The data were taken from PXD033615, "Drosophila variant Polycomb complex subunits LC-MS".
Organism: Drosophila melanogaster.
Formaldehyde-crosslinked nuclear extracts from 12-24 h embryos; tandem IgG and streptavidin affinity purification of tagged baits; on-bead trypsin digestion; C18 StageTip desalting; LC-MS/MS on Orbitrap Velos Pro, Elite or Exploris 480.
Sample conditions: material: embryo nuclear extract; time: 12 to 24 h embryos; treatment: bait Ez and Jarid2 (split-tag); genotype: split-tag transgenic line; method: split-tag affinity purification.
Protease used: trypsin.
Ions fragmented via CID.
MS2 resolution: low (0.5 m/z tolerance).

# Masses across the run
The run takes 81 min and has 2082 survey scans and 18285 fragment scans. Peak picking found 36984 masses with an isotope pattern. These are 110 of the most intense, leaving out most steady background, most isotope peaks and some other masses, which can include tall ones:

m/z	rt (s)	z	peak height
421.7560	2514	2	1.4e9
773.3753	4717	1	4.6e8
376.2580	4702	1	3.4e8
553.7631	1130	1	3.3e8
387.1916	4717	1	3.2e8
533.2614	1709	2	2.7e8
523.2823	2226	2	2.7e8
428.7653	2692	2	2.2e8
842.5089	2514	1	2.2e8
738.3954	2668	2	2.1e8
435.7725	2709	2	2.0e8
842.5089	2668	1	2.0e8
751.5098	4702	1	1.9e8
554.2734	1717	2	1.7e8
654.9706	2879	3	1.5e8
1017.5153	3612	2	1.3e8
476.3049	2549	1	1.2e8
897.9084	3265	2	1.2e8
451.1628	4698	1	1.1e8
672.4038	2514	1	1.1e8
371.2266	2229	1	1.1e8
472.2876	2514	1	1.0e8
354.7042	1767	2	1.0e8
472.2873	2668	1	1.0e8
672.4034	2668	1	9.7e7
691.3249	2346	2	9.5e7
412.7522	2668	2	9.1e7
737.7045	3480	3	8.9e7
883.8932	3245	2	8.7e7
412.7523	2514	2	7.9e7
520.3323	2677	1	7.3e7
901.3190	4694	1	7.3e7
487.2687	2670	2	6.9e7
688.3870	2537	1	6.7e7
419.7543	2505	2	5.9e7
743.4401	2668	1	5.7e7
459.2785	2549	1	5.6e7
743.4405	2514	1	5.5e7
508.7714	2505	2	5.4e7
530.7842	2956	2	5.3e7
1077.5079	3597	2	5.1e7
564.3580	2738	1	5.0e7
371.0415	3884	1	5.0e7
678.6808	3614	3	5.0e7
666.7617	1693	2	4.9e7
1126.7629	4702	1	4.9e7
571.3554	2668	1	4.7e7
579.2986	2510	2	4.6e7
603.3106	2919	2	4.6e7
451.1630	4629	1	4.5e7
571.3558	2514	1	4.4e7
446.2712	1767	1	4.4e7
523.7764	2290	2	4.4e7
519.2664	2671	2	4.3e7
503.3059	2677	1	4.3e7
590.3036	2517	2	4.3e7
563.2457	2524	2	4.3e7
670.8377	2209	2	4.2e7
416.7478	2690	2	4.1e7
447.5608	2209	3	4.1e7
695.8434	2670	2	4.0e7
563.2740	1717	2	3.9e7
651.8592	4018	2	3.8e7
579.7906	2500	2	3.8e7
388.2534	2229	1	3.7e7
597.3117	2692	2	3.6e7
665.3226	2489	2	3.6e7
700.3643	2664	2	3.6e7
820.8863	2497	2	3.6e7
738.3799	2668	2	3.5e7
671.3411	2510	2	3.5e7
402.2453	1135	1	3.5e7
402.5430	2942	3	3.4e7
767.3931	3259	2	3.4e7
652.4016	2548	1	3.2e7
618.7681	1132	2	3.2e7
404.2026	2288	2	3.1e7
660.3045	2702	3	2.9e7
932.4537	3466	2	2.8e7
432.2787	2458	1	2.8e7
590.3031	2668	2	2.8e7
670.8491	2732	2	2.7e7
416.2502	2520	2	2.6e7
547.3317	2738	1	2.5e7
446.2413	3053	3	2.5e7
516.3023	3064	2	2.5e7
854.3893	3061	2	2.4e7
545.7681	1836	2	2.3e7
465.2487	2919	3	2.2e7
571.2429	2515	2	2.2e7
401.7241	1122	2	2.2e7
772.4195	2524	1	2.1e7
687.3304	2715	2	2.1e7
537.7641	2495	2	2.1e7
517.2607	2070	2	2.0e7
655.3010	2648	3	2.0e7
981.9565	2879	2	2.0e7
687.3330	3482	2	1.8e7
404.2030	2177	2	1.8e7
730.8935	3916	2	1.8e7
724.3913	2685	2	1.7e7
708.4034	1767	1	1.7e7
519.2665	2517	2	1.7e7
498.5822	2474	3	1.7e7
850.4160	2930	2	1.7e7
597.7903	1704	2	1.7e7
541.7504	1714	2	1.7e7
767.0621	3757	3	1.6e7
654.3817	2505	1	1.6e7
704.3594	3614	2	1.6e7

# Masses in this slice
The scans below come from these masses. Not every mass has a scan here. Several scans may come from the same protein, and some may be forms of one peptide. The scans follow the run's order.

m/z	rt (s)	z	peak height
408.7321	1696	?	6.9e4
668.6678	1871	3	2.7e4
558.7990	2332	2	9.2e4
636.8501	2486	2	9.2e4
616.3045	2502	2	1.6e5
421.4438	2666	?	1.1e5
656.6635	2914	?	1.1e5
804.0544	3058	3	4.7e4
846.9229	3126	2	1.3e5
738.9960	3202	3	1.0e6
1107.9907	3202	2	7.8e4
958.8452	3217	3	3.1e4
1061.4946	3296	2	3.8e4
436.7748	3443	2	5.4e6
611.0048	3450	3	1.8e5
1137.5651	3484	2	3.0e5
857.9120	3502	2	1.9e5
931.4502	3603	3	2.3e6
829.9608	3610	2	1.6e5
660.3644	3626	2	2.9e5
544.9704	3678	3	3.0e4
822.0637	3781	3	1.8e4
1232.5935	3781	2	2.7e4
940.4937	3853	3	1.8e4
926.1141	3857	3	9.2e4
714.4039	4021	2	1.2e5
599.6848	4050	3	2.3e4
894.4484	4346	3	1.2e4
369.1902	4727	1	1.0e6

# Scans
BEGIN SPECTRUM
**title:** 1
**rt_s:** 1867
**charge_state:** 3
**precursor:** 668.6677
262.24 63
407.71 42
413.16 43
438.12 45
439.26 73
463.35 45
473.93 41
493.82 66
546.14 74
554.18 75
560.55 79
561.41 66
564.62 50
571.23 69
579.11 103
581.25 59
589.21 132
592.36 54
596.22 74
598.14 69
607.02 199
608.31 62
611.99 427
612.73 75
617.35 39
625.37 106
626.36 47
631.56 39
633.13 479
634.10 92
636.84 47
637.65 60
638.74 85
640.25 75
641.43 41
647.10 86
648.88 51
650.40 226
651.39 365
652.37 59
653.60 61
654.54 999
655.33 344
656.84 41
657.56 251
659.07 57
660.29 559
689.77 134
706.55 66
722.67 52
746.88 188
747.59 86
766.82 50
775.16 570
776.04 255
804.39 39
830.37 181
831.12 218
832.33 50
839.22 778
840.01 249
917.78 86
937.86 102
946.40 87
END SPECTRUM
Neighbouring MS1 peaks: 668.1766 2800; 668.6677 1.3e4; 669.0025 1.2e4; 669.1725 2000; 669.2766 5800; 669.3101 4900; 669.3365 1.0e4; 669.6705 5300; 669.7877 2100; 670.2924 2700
Fragment ions: y12²⁺ 633.13, y13²⁺ 689.77, y14²⁺ 746.88, y15²⁺ 775.16, y16²⁺ 839.22, y17²⁺ 917.78, y17³⁺ 611.99, y18²⁺ 946.40, y16-H2O²⁺ 830.37, b6-H2O 608.31
Peptide call: LGRQGNLSSSGN[Deamidated]QEGSQKR [0.35]; alternatively LGRQGNLSSSGNQEGSQ[Deamidated]KR [0.20]; alternatively LGRQGN[Deamidated]LSSSGNQEGSQKR [0.10]; alternatively LGRQGNLSSSGNQ[Deamidated]EGSQKR [0.05]
Localization is not certain.

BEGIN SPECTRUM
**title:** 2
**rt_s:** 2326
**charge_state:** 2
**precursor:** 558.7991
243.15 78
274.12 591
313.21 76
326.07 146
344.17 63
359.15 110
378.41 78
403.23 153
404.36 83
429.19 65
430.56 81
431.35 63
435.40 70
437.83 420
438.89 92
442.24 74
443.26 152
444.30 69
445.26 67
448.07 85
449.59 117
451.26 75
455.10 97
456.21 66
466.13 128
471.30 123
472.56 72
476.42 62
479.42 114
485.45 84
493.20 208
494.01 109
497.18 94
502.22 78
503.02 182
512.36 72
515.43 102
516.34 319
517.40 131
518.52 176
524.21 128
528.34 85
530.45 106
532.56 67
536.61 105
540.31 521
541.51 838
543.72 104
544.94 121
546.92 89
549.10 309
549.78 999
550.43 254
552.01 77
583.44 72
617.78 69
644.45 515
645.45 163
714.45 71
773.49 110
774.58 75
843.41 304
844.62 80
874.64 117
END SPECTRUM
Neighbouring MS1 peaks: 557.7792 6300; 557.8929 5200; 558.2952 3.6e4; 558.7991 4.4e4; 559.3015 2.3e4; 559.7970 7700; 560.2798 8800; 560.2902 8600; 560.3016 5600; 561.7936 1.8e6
Fragment ions: y2 274.12, y3 403.23, y4 516.34, y5 644.45, y6 773.49, y7 874.64, y7²⁺ 437.83, y8²⁺ 502.22, b2 243.15, b3 344.17, b6 714.45, b7 843.41, b3-H2O 326.07, b4-H2O 455.10, precursor-H2O²⁺ 549.78, y4 isotope 517.40, y5 isotope 645.45
Peptide call: [Acetyl]-AETEKIEVR [0.99]
From: RuvB-like helicase 2 (rept, Q9V3K3)

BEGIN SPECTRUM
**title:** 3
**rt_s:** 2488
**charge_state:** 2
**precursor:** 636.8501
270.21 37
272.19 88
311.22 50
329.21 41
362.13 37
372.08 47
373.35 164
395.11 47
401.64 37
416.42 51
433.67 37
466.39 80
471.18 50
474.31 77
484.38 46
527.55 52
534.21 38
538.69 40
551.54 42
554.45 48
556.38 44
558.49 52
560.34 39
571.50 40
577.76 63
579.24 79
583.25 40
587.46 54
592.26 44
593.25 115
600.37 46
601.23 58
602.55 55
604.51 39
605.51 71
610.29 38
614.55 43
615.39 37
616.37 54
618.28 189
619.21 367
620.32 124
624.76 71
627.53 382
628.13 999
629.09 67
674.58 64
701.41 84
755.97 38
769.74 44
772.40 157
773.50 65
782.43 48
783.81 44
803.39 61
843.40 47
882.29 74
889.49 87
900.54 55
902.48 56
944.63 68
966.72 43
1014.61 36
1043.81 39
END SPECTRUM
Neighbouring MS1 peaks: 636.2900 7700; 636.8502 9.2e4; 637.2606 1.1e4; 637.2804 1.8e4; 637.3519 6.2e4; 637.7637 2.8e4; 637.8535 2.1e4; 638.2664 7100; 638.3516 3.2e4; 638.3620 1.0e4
Fragment ions: y2 272.19, y3 373.35, y4 474.31, y5 587.46, y6 701.41, y7 772.40, y8 843.40, y9 944.63, b3 329.21, b9 900.54, b3-H2O 311.22, b8-NH3 782.43, precursor-H2O²⁺ 628.13, y7 isotope 773.50
Peptide call: QTVTAANITTPR [0.99]
From: ADD domain-containing protein 1, isoform A (ADD1, A1Z8R2)

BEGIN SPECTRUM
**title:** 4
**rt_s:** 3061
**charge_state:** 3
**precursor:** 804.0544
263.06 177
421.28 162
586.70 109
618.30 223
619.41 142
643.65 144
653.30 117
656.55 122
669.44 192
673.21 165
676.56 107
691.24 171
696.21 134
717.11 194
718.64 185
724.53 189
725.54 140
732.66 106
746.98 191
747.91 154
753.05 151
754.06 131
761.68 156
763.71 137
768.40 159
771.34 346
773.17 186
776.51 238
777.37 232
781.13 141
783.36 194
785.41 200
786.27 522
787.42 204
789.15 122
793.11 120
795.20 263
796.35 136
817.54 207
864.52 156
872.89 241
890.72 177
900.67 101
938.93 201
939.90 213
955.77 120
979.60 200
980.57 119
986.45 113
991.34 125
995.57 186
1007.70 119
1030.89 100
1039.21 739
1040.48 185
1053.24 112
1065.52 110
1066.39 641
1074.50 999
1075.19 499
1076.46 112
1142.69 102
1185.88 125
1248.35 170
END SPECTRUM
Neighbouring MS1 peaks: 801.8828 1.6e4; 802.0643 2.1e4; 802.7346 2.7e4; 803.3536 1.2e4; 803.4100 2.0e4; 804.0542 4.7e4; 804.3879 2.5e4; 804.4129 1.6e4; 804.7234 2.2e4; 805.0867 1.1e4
Fragment ions: y11²⁺ 653.30, y13²⁺ 732.66, y15²⁺ 817.54, y17²⁺ 938.93, y18²⁺ 995.57, y19²⁺ 1039.21, y20²⁺ 1074.50, y21³⁺ 771.34, b2 263.06, b4 421.28, b10-H2O or y18-H2O²⁺ 986.45
Peptide call: VYASNNQLGGTQIM[Oxidation]FNN[Deamidated]GVTHK [0.75]; alternatively VYASNNQLGGTQIM[Oxidation]FN[Deamidated]NGVTHK [0.05]
Localization is not certain.
From: Acetyl-CoA carboxylase, isoform A (Acc, A1Z784), if the peptide is right

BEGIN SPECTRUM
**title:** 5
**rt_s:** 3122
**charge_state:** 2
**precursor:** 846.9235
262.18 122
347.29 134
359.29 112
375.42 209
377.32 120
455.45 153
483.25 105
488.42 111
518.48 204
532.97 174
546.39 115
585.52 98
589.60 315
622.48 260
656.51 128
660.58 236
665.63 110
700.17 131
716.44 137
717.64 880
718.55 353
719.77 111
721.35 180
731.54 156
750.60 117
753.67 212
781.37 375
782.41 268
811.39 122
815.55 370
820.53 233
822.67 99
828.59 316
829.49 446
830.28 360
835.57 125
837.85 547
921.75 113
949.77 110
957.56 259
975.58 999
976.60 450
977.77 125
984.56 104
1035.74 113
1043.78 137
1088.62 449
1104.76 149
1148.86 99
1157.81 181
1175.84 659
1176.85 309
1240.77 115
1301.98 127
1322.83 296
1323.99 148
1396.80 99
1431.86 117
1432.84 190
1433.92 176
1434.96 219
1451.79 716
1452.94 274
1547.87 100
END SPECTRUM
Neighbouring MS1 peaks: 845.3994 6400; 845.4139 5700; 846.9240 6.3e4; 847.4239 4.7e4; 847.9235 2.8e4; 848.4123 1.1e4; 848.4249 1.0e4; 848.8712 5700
Fragment ions: y2 262.18, y3 375.42, y4 488.42, y5 589.60, y6 660.58, y7 717.64, y7²⁺ 359.29, y9 975.58, y10 1088.62, y11 1175.84, y12 1322.83, y13 1451.79, b4 518.48, b10 1104.76, b13 1431.86, y9-H2O 957.56, y11-H2O 1157.81, precursor-H2O²⁺ 837.85, y11 isotope 1176.85, y12 isotope 1323.99, y13 isotope 1452.94
Peptide call: LQEM[Oxidation]SLEEGATLLDK [0.99]
From: Vitellogenin-2 (Yp2, P02844)

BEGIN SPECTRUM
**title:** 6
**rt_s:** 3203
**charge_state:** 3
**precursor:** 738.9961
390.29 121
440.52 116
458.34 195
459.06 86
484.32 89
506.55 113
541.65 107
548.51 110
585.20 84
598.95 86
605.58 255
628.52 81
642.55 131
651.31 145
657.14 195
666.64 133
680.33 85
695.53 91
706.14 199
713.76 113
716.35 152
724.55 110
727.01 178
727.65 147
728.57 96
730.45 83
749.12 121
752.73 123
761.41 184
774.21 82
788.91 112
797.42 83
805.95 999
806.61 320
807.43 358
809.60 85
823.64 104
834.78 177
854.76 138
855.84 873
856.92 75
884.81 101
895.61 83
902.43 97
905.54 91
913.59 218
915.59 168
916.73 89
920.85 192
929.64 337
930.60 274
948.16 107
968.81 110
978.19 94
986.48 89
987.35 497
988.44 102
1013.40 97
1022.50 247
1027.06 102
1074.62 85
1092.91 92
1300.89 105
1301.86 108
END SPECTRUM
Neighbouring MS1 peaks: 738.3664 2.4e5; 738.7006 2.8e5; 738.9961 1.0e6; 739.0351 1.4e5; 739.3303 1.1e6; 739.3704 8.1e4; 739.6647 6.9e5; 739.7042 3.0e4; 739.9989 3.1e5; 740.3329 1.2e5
Fragment ions: y3 390.29, y5 548.51, y6 695.53, y8 915.59, y15²⁺ 805.95, y16²⁺ 855.84, b5 506.55, b6 605.58, b13 1300.89, b16²⁺ 834.78, b18²⁺ 913.59, y8 isotope 916.73, b13 isotope 1301.86
Peptide call: GDADFVDAIHTSAYGM[Oxidation]GTSQR [0.90]
From: Vitellogenin-2 (Yp2, P02844)

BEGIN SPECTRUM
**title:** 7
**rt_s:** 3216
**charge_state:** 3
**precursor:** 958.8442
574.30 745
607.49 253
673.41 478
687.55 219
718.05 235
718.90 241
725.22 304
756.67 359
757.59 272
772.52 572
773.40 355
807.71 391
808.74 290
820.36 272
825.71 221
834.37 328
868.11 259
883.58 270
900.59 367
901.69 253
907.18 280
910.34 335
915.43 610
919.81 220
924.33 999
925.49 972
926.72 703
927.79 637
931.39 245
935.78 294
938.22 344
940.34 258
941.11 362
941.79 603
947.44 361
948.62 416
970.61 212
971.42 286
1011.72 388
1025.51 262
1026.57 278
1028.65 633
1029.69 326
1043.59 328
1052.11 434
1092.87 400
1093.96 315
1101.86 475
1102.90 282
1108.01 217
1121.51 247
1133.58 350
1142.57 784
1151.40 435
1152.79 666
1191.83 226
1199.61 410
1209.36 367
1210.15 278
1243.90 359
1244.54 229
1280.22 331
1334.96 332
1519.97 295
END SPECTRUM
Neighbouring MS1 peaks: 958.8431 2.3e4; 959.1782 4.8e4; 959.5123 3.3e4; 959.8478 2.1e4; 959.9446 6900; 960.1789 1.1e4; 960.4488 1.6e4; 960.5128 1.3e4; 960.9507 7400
Fragment ions: y6 574.30, y7 673.41, y8 772.52, y9 900.59, y10 1028.65, y18²⁺ 970.61, b6 607.49, b11 1191.83, b17²⁺ 924.33, b19²⁺ 1052.11, b20²⁺ 1101.86, b21²⁺ 1151.40, b23²⁺ 1243.90, y9-NH3 883.58, y8 isotope 773.40, y9 isotope 901.69, y10 isotope 1029.69
Peptide call: VVGHLTTVQQQQQATNLQQVVNAAGNK [0.90]
From: Polyhomeotic-proximal chromatin protein (ph-p, P39769)

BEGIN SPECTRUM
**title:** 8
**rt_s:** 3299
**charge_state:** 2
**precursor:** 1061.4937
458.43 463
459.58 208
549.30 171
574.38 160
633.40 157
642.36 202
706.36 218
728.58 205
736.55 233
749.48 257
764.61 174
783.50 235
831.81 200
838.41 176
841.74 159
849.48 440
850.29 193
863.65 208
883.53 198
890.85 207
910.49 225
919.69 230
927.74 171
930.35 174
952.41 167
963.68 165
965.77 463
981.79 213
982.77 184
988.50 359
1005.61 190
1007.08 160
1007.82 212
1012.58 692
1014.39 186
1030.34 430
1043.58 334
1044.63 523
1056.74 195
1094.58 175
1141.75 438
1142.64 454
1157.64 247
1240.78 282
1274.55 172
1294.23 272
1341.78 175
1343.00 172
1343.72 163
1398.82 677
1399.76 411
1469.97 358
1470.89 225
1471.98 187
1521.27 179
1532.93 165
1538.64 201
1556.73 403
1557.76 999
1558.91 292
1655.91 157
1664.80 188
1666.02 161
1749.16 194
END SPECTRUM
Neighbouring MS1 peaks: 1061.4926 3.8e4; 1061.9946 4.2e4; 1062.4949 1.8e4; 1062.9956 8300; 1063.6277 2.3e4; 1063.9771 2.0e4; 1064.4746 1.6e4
Fragment ions: y4 458.43, y6 736.55, y7 849.48, y8 1012.58, y9 1141.75, y10 1240.78, y11 1341.78, y12 1398.82, y13 1469.97, y14 1556.73, y15 1655.91, b10 981.79, b15 1664.80, b7-H2O 706.36, b10-H2O 963.68, y7 isotope 850.29, y12 isotope 1399.76, y13 isotope 1470.89
Peptide call: M[Oxidation]VGYVSAGTVEYLYDPEGR [0.99]
From: Acetyl-CoA carboxylase, isoform A (Acc, A1Z784)

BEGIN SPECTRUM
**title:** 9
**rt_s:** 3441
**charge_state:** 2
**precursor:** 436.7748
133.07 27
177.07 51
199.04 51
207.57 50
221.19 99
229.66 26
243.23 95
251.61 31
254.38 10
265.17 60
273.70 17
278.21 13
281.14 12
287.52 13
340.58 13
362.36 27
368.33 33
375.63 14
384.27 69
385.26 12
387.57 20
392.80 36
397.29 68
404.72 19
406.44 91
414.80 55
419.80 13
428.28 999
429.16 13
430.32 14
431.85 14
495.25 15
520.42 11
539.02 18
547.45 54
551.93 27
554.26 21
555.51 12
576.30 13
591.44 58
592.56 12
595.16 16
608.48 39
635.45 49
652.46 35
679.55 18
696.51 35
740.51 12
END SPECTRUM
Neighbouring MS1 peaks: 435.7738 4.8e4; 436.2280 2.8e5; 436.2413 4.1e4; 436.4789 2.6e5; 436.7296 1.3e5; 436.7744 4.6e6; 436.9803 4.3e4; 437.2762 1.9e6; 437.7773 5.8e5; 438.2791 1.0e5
Fragment ions: none made
Peptide call: unidentified

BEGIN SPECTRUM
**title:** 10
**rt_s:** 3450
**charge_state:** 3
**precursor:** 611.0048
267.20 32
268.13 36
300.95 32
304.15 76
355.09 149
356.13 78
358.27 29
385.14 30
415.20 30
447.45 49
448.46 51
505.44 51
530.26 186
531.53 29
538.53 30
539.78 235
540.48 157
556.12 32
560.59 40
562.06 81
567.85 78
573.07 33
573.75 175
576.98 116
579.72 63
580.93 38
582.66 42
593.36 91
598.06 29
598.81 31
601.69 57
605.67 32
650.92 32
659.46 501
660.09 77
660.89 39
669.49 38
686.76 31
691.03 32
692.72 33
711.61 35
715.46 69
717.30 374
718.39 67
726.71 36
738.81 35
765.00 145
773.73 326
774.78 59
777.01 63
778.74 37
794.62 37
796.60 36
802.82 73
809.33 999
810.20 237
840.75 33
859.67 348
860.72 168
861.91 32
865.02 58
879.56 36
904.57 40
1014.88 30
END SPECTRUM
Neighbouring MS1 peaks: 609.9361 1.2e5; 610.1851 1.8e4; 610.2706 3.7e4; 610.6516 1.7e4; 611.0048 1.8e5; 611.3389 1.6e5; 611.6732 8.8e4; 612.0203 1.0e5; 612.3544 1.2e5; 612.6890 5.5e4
Fragment ions: y2 304.15, y4 530.26, y6 715.46, y11²⁺ 659.46, y12²⁺ 717.30, y13²⁺ 773.73, y14²⁺ 809.33, y14³⁺ 539.78, y15²⁺ 859.67, y15³⁺ 573.75, y3-H2O 415.20, b3-H2O 268.13, b6-H2O 593.36
Peptide call: ITALDPTKIYGKPEER [0.99]
From: Vitellogenin-2 (Yp2, P02844)

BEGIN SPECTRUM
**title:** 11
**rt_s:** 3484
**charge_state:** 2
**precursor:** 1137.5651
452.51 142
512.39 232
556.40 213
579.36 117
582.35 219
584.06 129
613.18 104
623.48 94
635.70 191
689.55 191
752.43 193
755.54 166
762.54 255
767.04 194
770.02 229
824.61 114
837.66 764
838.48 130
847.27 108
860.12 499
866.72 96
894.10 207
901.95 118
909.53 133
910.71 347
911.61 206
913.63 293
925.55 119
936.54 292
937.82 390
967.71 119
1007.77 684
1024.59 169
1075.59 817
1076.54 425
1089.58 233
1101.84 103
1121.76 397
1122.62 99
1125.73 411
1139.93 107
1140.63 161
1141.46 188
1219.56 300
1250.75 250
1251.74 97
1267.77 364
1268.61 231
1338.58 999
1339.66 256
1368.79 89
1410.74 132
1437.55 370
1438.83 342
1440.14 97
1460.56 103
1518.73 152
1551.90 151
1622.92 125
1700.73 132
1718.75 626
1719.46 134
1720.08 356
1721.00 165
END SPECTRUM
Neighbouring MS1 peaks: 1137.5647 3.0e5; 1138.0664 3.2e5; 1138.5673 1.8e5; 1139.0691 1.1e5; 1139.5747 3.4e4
Fragment ions: y7 913.63, y10 1267.77, y11 1338.58, y12 1437.55, y15 1718.75, y15²⁺ 860.12, b5 556.40, b8 837.66, b9 936.54, b10 1007.77, y18²⁺ or y8-H2O 1024.59, b8 isotope 838.48, y10 isotope 1268.61, y11 isotope 1339.66
Peptide call: IIEEAPAIVAQPEVFEDM[Oxidation]EK [0.90]
From: Acetyl-CoA carboxylase, isoform A (Acc, A1Z784)

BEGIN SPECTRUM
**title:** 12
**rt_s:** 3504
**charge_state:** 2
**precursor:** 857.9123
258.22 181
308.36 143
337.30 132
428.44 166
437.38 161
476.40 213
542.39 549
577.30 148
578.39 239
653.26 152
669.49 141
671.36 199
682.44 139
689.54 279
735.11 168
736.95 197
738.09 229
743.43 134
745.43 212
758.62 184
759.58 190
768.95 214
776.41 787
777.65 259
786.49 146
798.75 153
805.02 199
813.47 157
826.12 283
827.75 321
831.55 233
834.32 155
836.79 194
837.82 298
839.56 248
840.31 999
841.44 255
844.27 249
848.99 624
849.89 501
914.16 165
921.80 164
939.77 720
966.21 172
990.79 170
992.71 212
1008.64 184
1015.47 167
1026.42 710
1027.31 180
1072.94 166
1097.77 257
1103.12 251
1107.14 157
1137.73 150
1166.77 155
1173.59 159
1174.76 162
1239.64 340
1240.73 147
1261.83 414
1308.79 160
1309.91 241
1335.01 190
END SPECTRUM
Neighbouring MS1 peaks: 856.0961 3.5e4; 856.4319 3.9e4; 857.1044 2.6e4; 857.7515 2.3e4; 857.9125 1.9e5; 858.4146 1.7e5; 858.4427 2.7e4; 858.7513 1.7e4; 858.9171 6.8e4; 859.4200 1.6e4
Fragment ions: y4 476.40, y5 577.30, y8 939.77, y9 1026.42, y10 1173.59, b5 542.39, b6 689.54, b7 776.41, b11 1239.64, y2-H2O 258.22, y9-H2O 1008.64, b3-H2O 308.36, b4-H2O 437.38, b6-H2O 671.36, b12-H2O 1308.79, precursor-H2O²⁺ 848.99, y9 isotope 1027.31, b11 isotope 1240.73
Peptide call: [Gln->pyro-Glu]-QITESFSSFQTSLEK [0.90]
From: Acetyl-CoA carboxylase, isoform A (Acc, A1Z784)

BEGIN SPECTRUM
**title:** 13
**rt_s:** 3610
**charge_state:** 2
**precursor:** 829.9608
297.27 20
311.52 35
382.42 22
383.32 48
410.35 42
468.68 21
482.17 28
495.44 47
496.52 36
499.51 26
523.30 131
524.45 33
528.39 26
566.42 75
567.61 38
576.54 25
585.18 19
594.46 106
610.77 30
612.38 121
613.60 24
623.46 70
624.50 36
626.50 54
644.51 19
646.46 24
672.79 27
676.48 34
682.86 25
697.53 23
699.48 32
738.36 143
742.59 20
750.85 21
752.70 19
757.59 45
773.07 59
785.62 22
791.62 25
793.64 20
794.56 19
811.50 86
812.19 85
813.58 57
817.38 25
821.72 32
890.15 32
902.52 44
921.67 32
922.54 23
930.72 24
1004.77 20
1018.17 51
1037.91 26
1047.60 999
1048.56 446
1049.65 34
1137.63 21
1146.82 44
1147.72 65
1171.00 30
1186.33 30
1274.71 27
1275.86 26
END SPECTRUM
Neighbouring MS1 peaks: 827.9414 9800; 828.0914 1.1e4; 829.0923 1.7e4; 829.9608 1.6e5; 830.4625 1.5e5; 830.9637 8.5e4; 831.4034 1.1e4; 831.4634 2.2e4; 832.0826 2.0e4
Fragment ions: y5 623.46, y6 738.36, y9 1047.60, y12 1274.71, b7 612.38, b10 921.67, b6-H2O 495.44, b7-H2O 594.46, y5 isotope 624.50, b10 isotope 922.54, y9 isotope 1048.56, y12 isotope 1275.86
Peptide call: IASLGAVPLVDPSYTR [0.90]
From: Structural maintenance of chromosomes protein (SMC3, Q24098)

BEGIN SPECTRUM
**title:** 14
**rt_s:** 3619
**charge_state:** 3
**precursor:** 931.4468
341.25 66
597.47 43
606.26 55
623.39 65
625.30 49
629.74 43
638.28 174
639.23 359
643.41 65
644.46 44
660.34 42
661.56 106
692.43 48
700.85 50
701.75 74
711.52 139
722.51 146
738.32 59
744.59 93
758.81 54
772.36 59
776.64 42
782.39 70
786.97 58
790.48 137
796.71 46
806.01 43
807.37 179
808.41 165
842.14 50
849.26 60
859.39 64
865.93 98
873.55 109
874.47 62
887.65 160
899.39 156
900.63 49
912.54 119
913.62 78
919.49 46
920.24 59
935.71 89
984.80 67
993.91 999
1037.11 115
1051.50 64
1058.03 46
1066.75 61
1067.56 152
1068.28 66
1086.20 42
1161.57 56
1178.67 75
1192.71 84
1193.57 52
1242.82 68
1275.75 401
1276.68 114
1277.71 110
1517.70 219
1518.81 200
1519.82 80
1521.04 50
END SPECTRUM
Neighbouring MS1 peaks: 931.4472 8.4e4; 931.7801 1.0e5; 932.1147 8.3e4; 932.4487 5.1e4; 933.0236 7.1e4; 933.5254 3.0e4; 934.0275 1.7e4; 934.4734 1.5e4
Fragment ions: y5 623.39, y6 722.51, y8 935.71, y11 1178.67, y12 1275.75, y17²⁺ 859.39, y20²⁺ 993.91, b6 660.34, b7 807.37, b15 1517.70, y11-NH3 1161.57, b6-NH3 643.41, b7-NH3 790.48, b12-H2O 1242.82, y18²⁺ or b8-NH3 887.65, y12 isotope 1276.68, b15 isotope 1518.81
Peptide call: LANVDFFPN[Deamidated]GPSTGVPGADNVVEATM[Oxidation]R [0.80]
From: Vitellogenin-2 (Yp2, P02844), if the peptide is right

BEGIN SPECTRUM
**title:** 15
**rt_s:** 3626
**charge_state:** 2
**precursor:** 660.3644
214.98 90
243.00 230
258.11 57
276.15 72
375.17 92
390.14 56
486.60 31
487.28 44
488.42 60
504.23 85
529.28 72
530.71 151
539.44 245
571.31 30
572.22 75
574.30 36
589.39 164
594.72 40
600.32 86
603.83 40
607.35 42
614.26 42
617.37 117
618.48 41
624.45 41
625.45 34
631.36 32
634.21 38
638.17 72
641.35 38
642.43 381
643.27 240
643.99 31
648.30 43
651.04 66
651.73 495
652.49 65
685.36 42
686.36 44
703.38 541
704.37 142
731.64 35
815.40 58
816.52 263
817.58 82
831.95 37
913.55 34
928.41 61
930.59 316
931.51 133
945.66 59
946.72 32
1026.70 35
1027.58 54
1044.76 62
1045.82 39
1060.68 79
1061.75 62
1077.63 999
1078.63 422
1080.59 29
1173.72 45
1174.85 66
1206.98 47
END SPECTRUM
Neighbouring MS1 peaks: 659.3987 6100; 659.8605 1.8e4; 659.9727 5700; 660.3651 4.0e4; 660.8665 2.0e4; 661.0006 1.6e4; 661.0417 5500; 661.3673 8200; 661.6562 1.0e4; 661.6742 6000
Fragment ions: y2 276.15, y3 375.17, y4 488.42, y5 589.39, y6 703.38, y7 816.52, y8 930.59, y9 1077.63, y9²⁺ 539.44, y10²⁺ 603.83, b2 243.00, b3 390.14, b4 504.23, b5 617.37, b8 945.66, b10 1173.72, y2-H2O 258.11, y5-H2O 571.31, y6-H2O 685.36, y6-NH3 686.36, y8-NH3 913.55, b4-NH3 487.28, b5-NH3 600.32, b7-NH3 815.40, b8-NH3 928.41, b9-H2O 1026.70, b9-NH3 1027.58, precursor-H2O²⁺ 651.73, b5 isotope 618.48, y6 isotope 704.37, y7 isotope 817.58, y8 isotope 931.51, b8 isotope 946.72, y9 isotope 1078.63
Peptide call: IEFNLNTLVEK [0.99]
From: Vitellogenin-2 (Yp2, P02844)

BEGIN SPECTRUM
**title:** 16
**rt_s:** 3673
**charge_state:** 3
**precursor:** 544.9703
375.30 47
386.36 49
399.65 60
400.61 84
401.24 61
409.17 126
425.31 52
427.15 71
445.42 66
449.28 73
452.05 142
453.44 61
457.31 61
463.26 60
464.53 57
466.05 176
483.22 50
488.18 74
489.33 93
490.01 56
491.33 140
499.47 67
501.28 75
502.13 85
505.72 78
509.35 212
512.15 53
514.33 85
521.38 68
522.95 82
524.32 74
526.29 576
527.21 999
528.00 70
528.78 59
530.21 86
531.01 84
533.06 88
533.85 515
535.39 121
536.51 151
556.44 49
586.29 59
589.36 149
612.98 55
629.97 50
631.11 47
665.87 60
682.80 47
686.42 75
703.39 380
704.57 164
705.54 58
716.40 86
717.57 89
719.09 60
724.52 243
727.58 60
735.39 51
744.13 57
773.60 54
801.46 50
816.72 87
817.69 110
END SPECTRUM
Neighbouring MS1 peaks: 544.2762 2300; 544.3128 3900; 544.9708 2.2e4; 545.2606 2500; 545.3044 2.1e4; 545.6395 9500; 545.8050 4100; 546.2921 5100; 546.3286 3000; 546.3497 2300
Fragment ions: y3 375.30, y5 589.36, y12²⁺ 724.52, y13³⁺ 526.29, b9²⁺ 522.95, y8²⁺ or b8²⁺ 466.05, y6 or b6 703.39
Peptide call: GQKIEFNLNTLVEK [0.99]
From: Vitellogenin-2 (Yp2, P02844)

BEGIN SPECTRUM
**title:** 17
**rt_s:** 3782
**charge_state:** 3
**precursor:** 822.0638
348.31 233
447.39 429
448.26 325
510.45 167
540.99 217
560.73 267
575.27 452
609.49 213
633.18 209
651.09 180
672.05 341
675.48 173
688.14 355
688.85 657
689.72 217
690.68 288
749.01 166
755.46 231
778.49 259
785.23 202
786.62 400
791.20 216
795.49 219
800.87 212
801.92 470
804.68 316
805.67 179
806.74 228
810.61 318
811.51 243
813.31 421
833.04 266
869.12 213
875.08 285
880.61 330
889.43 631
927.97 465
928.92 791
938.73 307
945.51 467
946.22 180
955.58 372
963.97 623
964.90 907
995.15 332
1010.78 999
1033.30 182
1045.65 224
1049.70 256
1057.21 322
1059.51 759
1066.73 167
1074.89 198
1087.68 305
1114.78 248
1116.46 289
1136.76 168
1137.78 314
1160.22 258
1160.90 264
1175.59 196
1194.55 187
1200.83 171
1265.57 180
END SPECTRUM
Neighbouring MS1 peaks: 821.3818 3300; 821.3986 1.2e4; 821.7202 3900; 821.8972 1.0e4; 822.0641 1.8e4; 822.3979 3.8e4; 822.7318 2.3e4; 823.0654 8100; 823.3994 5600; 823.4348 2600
Fragment ions: y3 348.31, y4 447.39, y5 575.27, y6 688.85, y7 801.92, y8 964.90, y10 1136.76, y11²⁺ 633.18, y16²⁺ 928.92, y17²⁺ 963.97, b6 609.49, b10 1087.68, b11 1200.83, b17²⁺ 945.51, b20²⁺ 1116.46, a5 510.45
Peptide call: GYM[Oxidation]GIATDFDLQGDYILQVNSK [0.99]
From: Vitellogenin-2 (Yp2, P02844)

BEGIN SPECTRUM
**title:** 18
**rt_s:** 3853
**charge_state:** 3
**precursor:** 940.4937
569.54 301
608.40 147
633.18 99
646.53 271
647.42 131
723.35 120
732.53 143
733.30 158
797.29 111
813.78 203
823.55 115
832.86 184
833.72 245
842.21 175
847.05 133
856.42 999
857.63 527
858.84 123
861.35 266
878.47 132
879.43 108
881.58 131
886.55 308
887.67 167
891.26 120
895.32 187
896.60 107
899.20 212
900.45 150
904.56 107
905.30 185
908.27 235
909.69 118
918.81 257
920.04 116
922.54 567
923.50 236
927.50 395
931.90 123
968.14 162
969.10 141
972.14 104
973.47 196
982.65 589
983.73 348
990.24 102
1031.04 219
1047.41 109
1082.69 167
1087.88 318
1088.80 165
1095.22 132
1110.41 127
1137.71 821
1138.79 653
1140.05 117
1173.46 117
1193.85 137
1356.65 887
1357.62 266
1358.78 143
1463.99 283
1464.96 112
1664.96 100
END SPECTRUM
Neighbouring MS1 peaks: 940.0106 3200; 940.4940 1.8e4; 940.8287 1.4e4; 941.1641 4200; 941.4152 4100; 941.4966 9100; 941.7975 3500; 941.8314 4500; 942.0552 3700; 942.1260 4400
Fragment ions: y6 646.53, y8 856.42, y9 927.50, y11 1137.71, y11²⁺ 569.54, y14 1463.99, y14²⁺ 732.53, b8 886.55, b9 973.47, b12 1356.65, b15²⁺ 842.21, b18²⁺ 982.65, b19²⁺ 1031.04, b20²⁺ 1087.88, b16-H2O²⁺ 881.58, y6 isotope 647.42, b8 isotope 887.67, y11 isotope 1138.79, b12 isotope 1357.62, y14 isotope 1464.96
Peptide call: RVDDSLSISGYYPTQPLAPLPPAYAK [0.90]
From: Jing interacting gene regulatory 1, isoform A (jigr1, Q9VBP5)

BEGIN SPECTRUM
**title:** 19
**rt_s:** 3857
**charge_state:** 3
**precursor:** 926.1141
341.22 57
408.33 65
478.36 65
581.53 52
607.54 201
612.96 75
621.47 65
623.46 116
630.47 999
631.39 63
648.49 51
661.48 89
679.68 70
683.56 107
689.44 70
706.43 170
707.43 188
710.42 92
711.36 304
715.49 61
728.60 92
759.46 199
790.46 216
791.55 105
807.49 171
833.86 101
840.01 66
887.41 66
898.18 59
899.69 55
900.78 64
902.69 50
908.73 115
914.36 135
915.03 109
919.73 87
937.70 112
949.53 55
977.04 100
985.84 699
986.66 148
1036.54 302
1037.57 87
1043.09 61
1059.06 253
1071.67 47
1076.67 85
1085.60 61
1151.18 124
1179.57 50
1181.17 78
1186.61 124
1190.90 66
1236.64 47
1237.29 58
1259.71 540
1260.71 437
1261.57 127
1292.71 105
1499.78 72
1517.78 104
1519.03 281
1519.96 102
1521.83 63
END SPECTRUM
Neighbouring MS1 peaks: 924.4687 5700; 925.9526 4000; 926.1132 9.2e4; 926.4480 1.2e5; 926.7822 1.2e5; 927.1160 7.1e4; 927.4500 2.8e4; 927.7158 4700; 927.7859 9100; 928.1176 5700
Fragment ions: y4 478.36, y5 607.54, y6 706.43, y12 1259.71, y12²⁺ 630.47, y20²⁺ 985.84, y21²⁺ 1059.06, b7 807.49, b15 1517.78, b22²⁺ 1085.60, y6-NH3 689.44, y23-H2O²⁺ 1181.17, b7-NH3 790.46, b26-H2O²⁺ 1292.71, b10 or b22-H2O²⁺ 1076.67, b7-NH3 isotope 791.55
Peptide call: LANVDFFPN[Deamidated]GPSTGVPGADNVVEATMR [0.85]
From: Vitellogenin-2 (Yp2, P02844)

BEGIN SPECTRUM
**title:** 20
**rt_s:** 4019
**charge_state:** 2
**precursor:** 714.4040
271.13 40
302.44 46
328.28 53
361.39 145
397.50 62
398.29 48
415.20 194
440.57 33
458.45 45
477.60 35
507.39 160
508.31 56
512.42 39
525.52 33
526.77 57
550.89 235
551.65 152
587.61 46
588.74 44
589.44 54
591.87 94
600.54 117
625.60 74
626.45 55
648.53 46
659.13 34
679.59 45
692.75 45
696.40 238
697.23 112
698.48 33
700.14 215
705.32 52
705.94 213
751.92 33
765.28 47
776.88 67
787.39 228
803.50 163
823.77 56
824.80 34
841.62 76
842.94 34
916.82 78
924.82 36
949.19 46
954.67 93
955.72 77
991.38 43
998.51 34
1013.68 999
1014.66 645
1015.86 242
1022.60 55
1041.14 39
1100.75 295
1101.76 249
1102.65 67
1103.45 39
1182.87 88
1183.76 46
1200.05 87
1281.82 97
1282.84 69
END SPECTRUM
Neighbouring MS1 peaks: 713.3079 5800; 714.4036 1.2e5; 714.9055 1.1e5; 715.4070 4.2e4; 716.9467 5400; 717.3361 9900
Fragment ions: y3 361.39, y5 587.61, y7 803.50, y8 916.82, y9 1013.68, y9²⁺ 507.39, y10 1100.75, y10²⁺ 550.89, y11 1200.05, y11²⁺ 600.54, b3 328.28, b4 415.20, b5 512.42, b6 625.60, b8 841.62, b9 954.67, b12 1281.82, y6-H2O 698.48, b4-H2O 397.50, b11 or y11-NH3 1182.87, y9 isotope 1014.66, y10 isotope 1101.76, b12 isotope 1282.84
Peptide call: LDVSPISEIIDVK [0.99]
From: LD07532p (wal, Q7KLW5)

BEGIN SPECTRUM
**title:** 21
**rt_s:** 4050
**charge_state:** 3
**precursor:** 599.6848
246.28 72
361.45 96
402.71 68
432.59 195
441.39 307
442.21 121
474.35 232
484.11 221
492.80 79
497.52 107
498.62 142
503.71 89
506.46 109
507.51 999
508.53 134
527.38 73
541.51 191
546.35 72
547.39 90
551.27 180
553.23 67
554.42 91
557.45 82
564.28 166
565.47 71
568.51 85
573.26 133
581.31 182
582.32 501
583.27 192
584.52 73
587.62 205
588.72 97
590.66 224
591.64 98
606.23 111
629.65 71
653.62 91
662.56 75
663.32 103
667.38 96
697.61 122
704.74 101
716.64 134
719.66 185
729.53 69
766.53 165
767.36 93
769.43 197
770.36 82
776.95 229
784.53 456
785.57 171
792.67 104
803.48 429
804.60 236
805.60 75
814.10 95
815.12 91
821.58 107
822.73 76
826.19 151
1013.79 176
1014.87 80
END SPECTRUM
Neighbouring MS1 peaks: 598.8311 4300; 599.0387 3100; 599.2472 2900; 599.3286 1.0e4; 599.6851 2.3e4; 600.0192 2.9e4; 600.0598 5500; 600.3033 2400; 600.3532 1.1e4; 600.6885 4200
Against scan 20, the neutral mass is about 369.24 Da heavier. Recurring here: that scan's y7, y9 and y9²⁺. Shifted by that mass: that scan's b3 to 697.61 (b7 here), b4 to 784.53 (b8 here).
Fragment ions: y2 246.28, y4 474.35, y7 803.48, y9 1013.79, y9²⁺ 507.51, y15²⁺ 814.10, b7 697.61, b8 784.53, b9²⁺ 441.39, b11²⁺ 541.51, b12²⁺ 606.23, b13²⁺ 662.56, b16²⁺ 826.19, b8-H2O 766.53, b13-H2O²⁺ 653.62, b8-H2O isotope 767.36, b8 isotope 785.57, y7 isotope 804.60, y9 isotope 1014.87
Peptide call: VAAKLDVSPISEIIDVK [0.99]
From: LD07532p (wal, Q7KLW5)

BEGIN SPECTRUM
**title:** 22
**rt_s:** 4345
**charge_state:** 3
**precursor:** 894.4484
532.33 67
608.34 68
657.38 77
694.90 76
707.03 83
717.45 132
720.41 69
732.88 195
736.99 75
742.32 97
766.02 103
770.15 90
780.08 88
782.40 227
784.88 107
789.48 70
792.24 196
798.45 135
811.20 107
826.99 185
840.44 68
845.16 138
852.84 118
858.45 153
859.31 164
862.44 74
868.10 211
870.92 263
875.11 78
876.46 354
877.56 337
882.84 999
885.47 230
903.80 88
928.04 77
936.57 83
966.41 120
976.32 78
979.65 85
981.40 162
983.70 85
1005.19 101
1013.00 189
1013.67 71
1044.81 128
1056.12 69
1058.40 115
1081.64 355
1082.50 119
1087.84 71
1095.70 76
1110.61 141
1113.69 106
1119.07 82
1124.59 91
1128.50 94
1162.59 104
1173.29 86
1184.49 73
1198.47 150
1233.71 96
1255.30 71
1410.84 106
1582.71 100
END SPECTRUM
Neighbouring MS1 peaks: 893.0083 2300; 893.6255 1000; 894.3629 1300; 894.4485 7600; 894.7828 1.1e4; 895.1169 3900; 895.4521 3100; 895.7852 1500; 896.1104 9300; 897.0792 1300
Fragment ions: y11 1081.64, y20²⁺ 1013.00, b7 657.38, b8 770.15, b14²⁺ 707.03, b19²⁺ 979.65, y10-H2O 966.41, y18-H2O²⁺ 882.84, b16-H2O 1582.71, b17-H2O²⁺ 840.44, y15²⁺ or a8 742.32, b12 or y24²⁺ 1198.47, y11 isotope 1082.50
Peptide call: VDATGNVLEDIALTSTPLFSSSSGGSR [0.90]
From: Heterochromatin protein 5, isoform B (HP5, Q9VYY7)

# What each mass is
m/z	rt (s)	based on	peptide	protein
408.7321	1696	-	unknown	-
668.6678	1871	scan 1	LGRQGNLSSSGN[Deamidated]QEGSQKR (only a guess)	-
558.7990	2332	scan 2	[Acetyl]-AETEKIEVR	rept
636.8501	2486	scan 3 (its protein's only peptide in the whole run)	QTVTAANITTPR	ADD1 (rests on one peptide)
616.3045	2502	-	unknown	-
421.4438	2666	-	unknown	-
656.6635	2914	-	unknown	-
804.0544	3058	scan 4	VYASNNQLGGTQIM[Oxidation]FNN[Deamidated]GVTHK (uncertain)	Acc, if the peptide is right
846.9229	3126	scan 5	LQEM[Oxidation]SLEEGATLLDK	Yp2
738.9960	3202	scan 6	GDADFVDAIHTSAYGM[Oxidation]GTSQR	Yp2
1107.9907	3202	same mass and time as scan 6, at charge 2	GDADFVDAIHTSAYGM[Oxidation]GTSQR	Yp2
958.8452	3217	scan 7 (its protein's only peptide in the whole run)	VVGHLTTVQQQQQATNLQQVVNAAGNK	ph-p (rests on one peptide)
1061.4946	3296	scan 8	M[Oxidation]VGYVSAGTVEYLYDPEGR	Acc
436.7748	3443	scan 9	likely a PEG-type polymer or detergent, in a series 44.026 Da apart in neutral mass	-
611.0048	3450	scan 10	ITALDPTKIYGKPEER	Yp2
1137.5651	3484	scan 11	IIEEAPAIVAQPEVFEDM[Oxidation]EK	Acc
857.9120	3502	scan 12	[Gln->pyro-Glu]-QITESFSSFQTSLEK	Acc
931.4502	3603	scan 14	LANVDFFPN[Deamidated]GPSTGVPGADNVVEATM[Oxidation]R (uncertain)	Yp2, if the peptide is right
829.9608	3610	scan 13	IASLGAVPLVDPSYTR	SMC3
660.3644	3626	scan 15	IEFNLNTLVEK	Yp2
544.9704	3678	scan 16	GQKIEFNLNTLVEK	Yp2
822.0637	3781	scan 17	GYM[Oxidation]GIATDFDLQGDYILQVNSK	Yp2
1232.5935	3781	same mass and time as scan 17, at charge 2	GYM[Oxidation]GIATDFDLQGDYILQVNSK	Yp2
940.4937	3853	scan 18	RVDDSLSISGYYPTQPLAPLPPAYAK	jigr1
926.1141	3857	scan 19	LANVDFFPN[Deamidated]GPSTGVPGADNVVEATMR	Yp2
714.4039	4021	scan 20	LDVSPISEIIDVK	wal
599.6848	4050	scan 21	VAAKLDVSPISEIIDVK	wal
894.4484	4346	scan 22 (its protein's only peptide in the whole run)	VDATGNVLEDIALTSTPLFSSSSGGSR	HP5 (rests on one peptide)
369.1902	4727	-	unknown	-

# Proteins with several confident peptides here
- Scans 5, 6, 10, 15, 16, 17 and 19: 7 peptides of Vitellogenin-2 (Yp2, P02844). These scans cover residues 63-77, 108-121, 280-295, 302-349 and 387-408 of its 442 residues. Scan 14 may belong here too.
- Scans 8, 11 and 12: 3 peptides of Acetyl-CoA carboxylase, isoform A (Acc, A1Z784). These scans cover residues 524-543, 551-569 and 780-794 of its 2482 residues. Scan 4 may belong here too.
- Scans 20 and 21: 2 peptides of LD07532p (wal, Q7KLW5). These scans cover residues 132-148 of its 340 residues.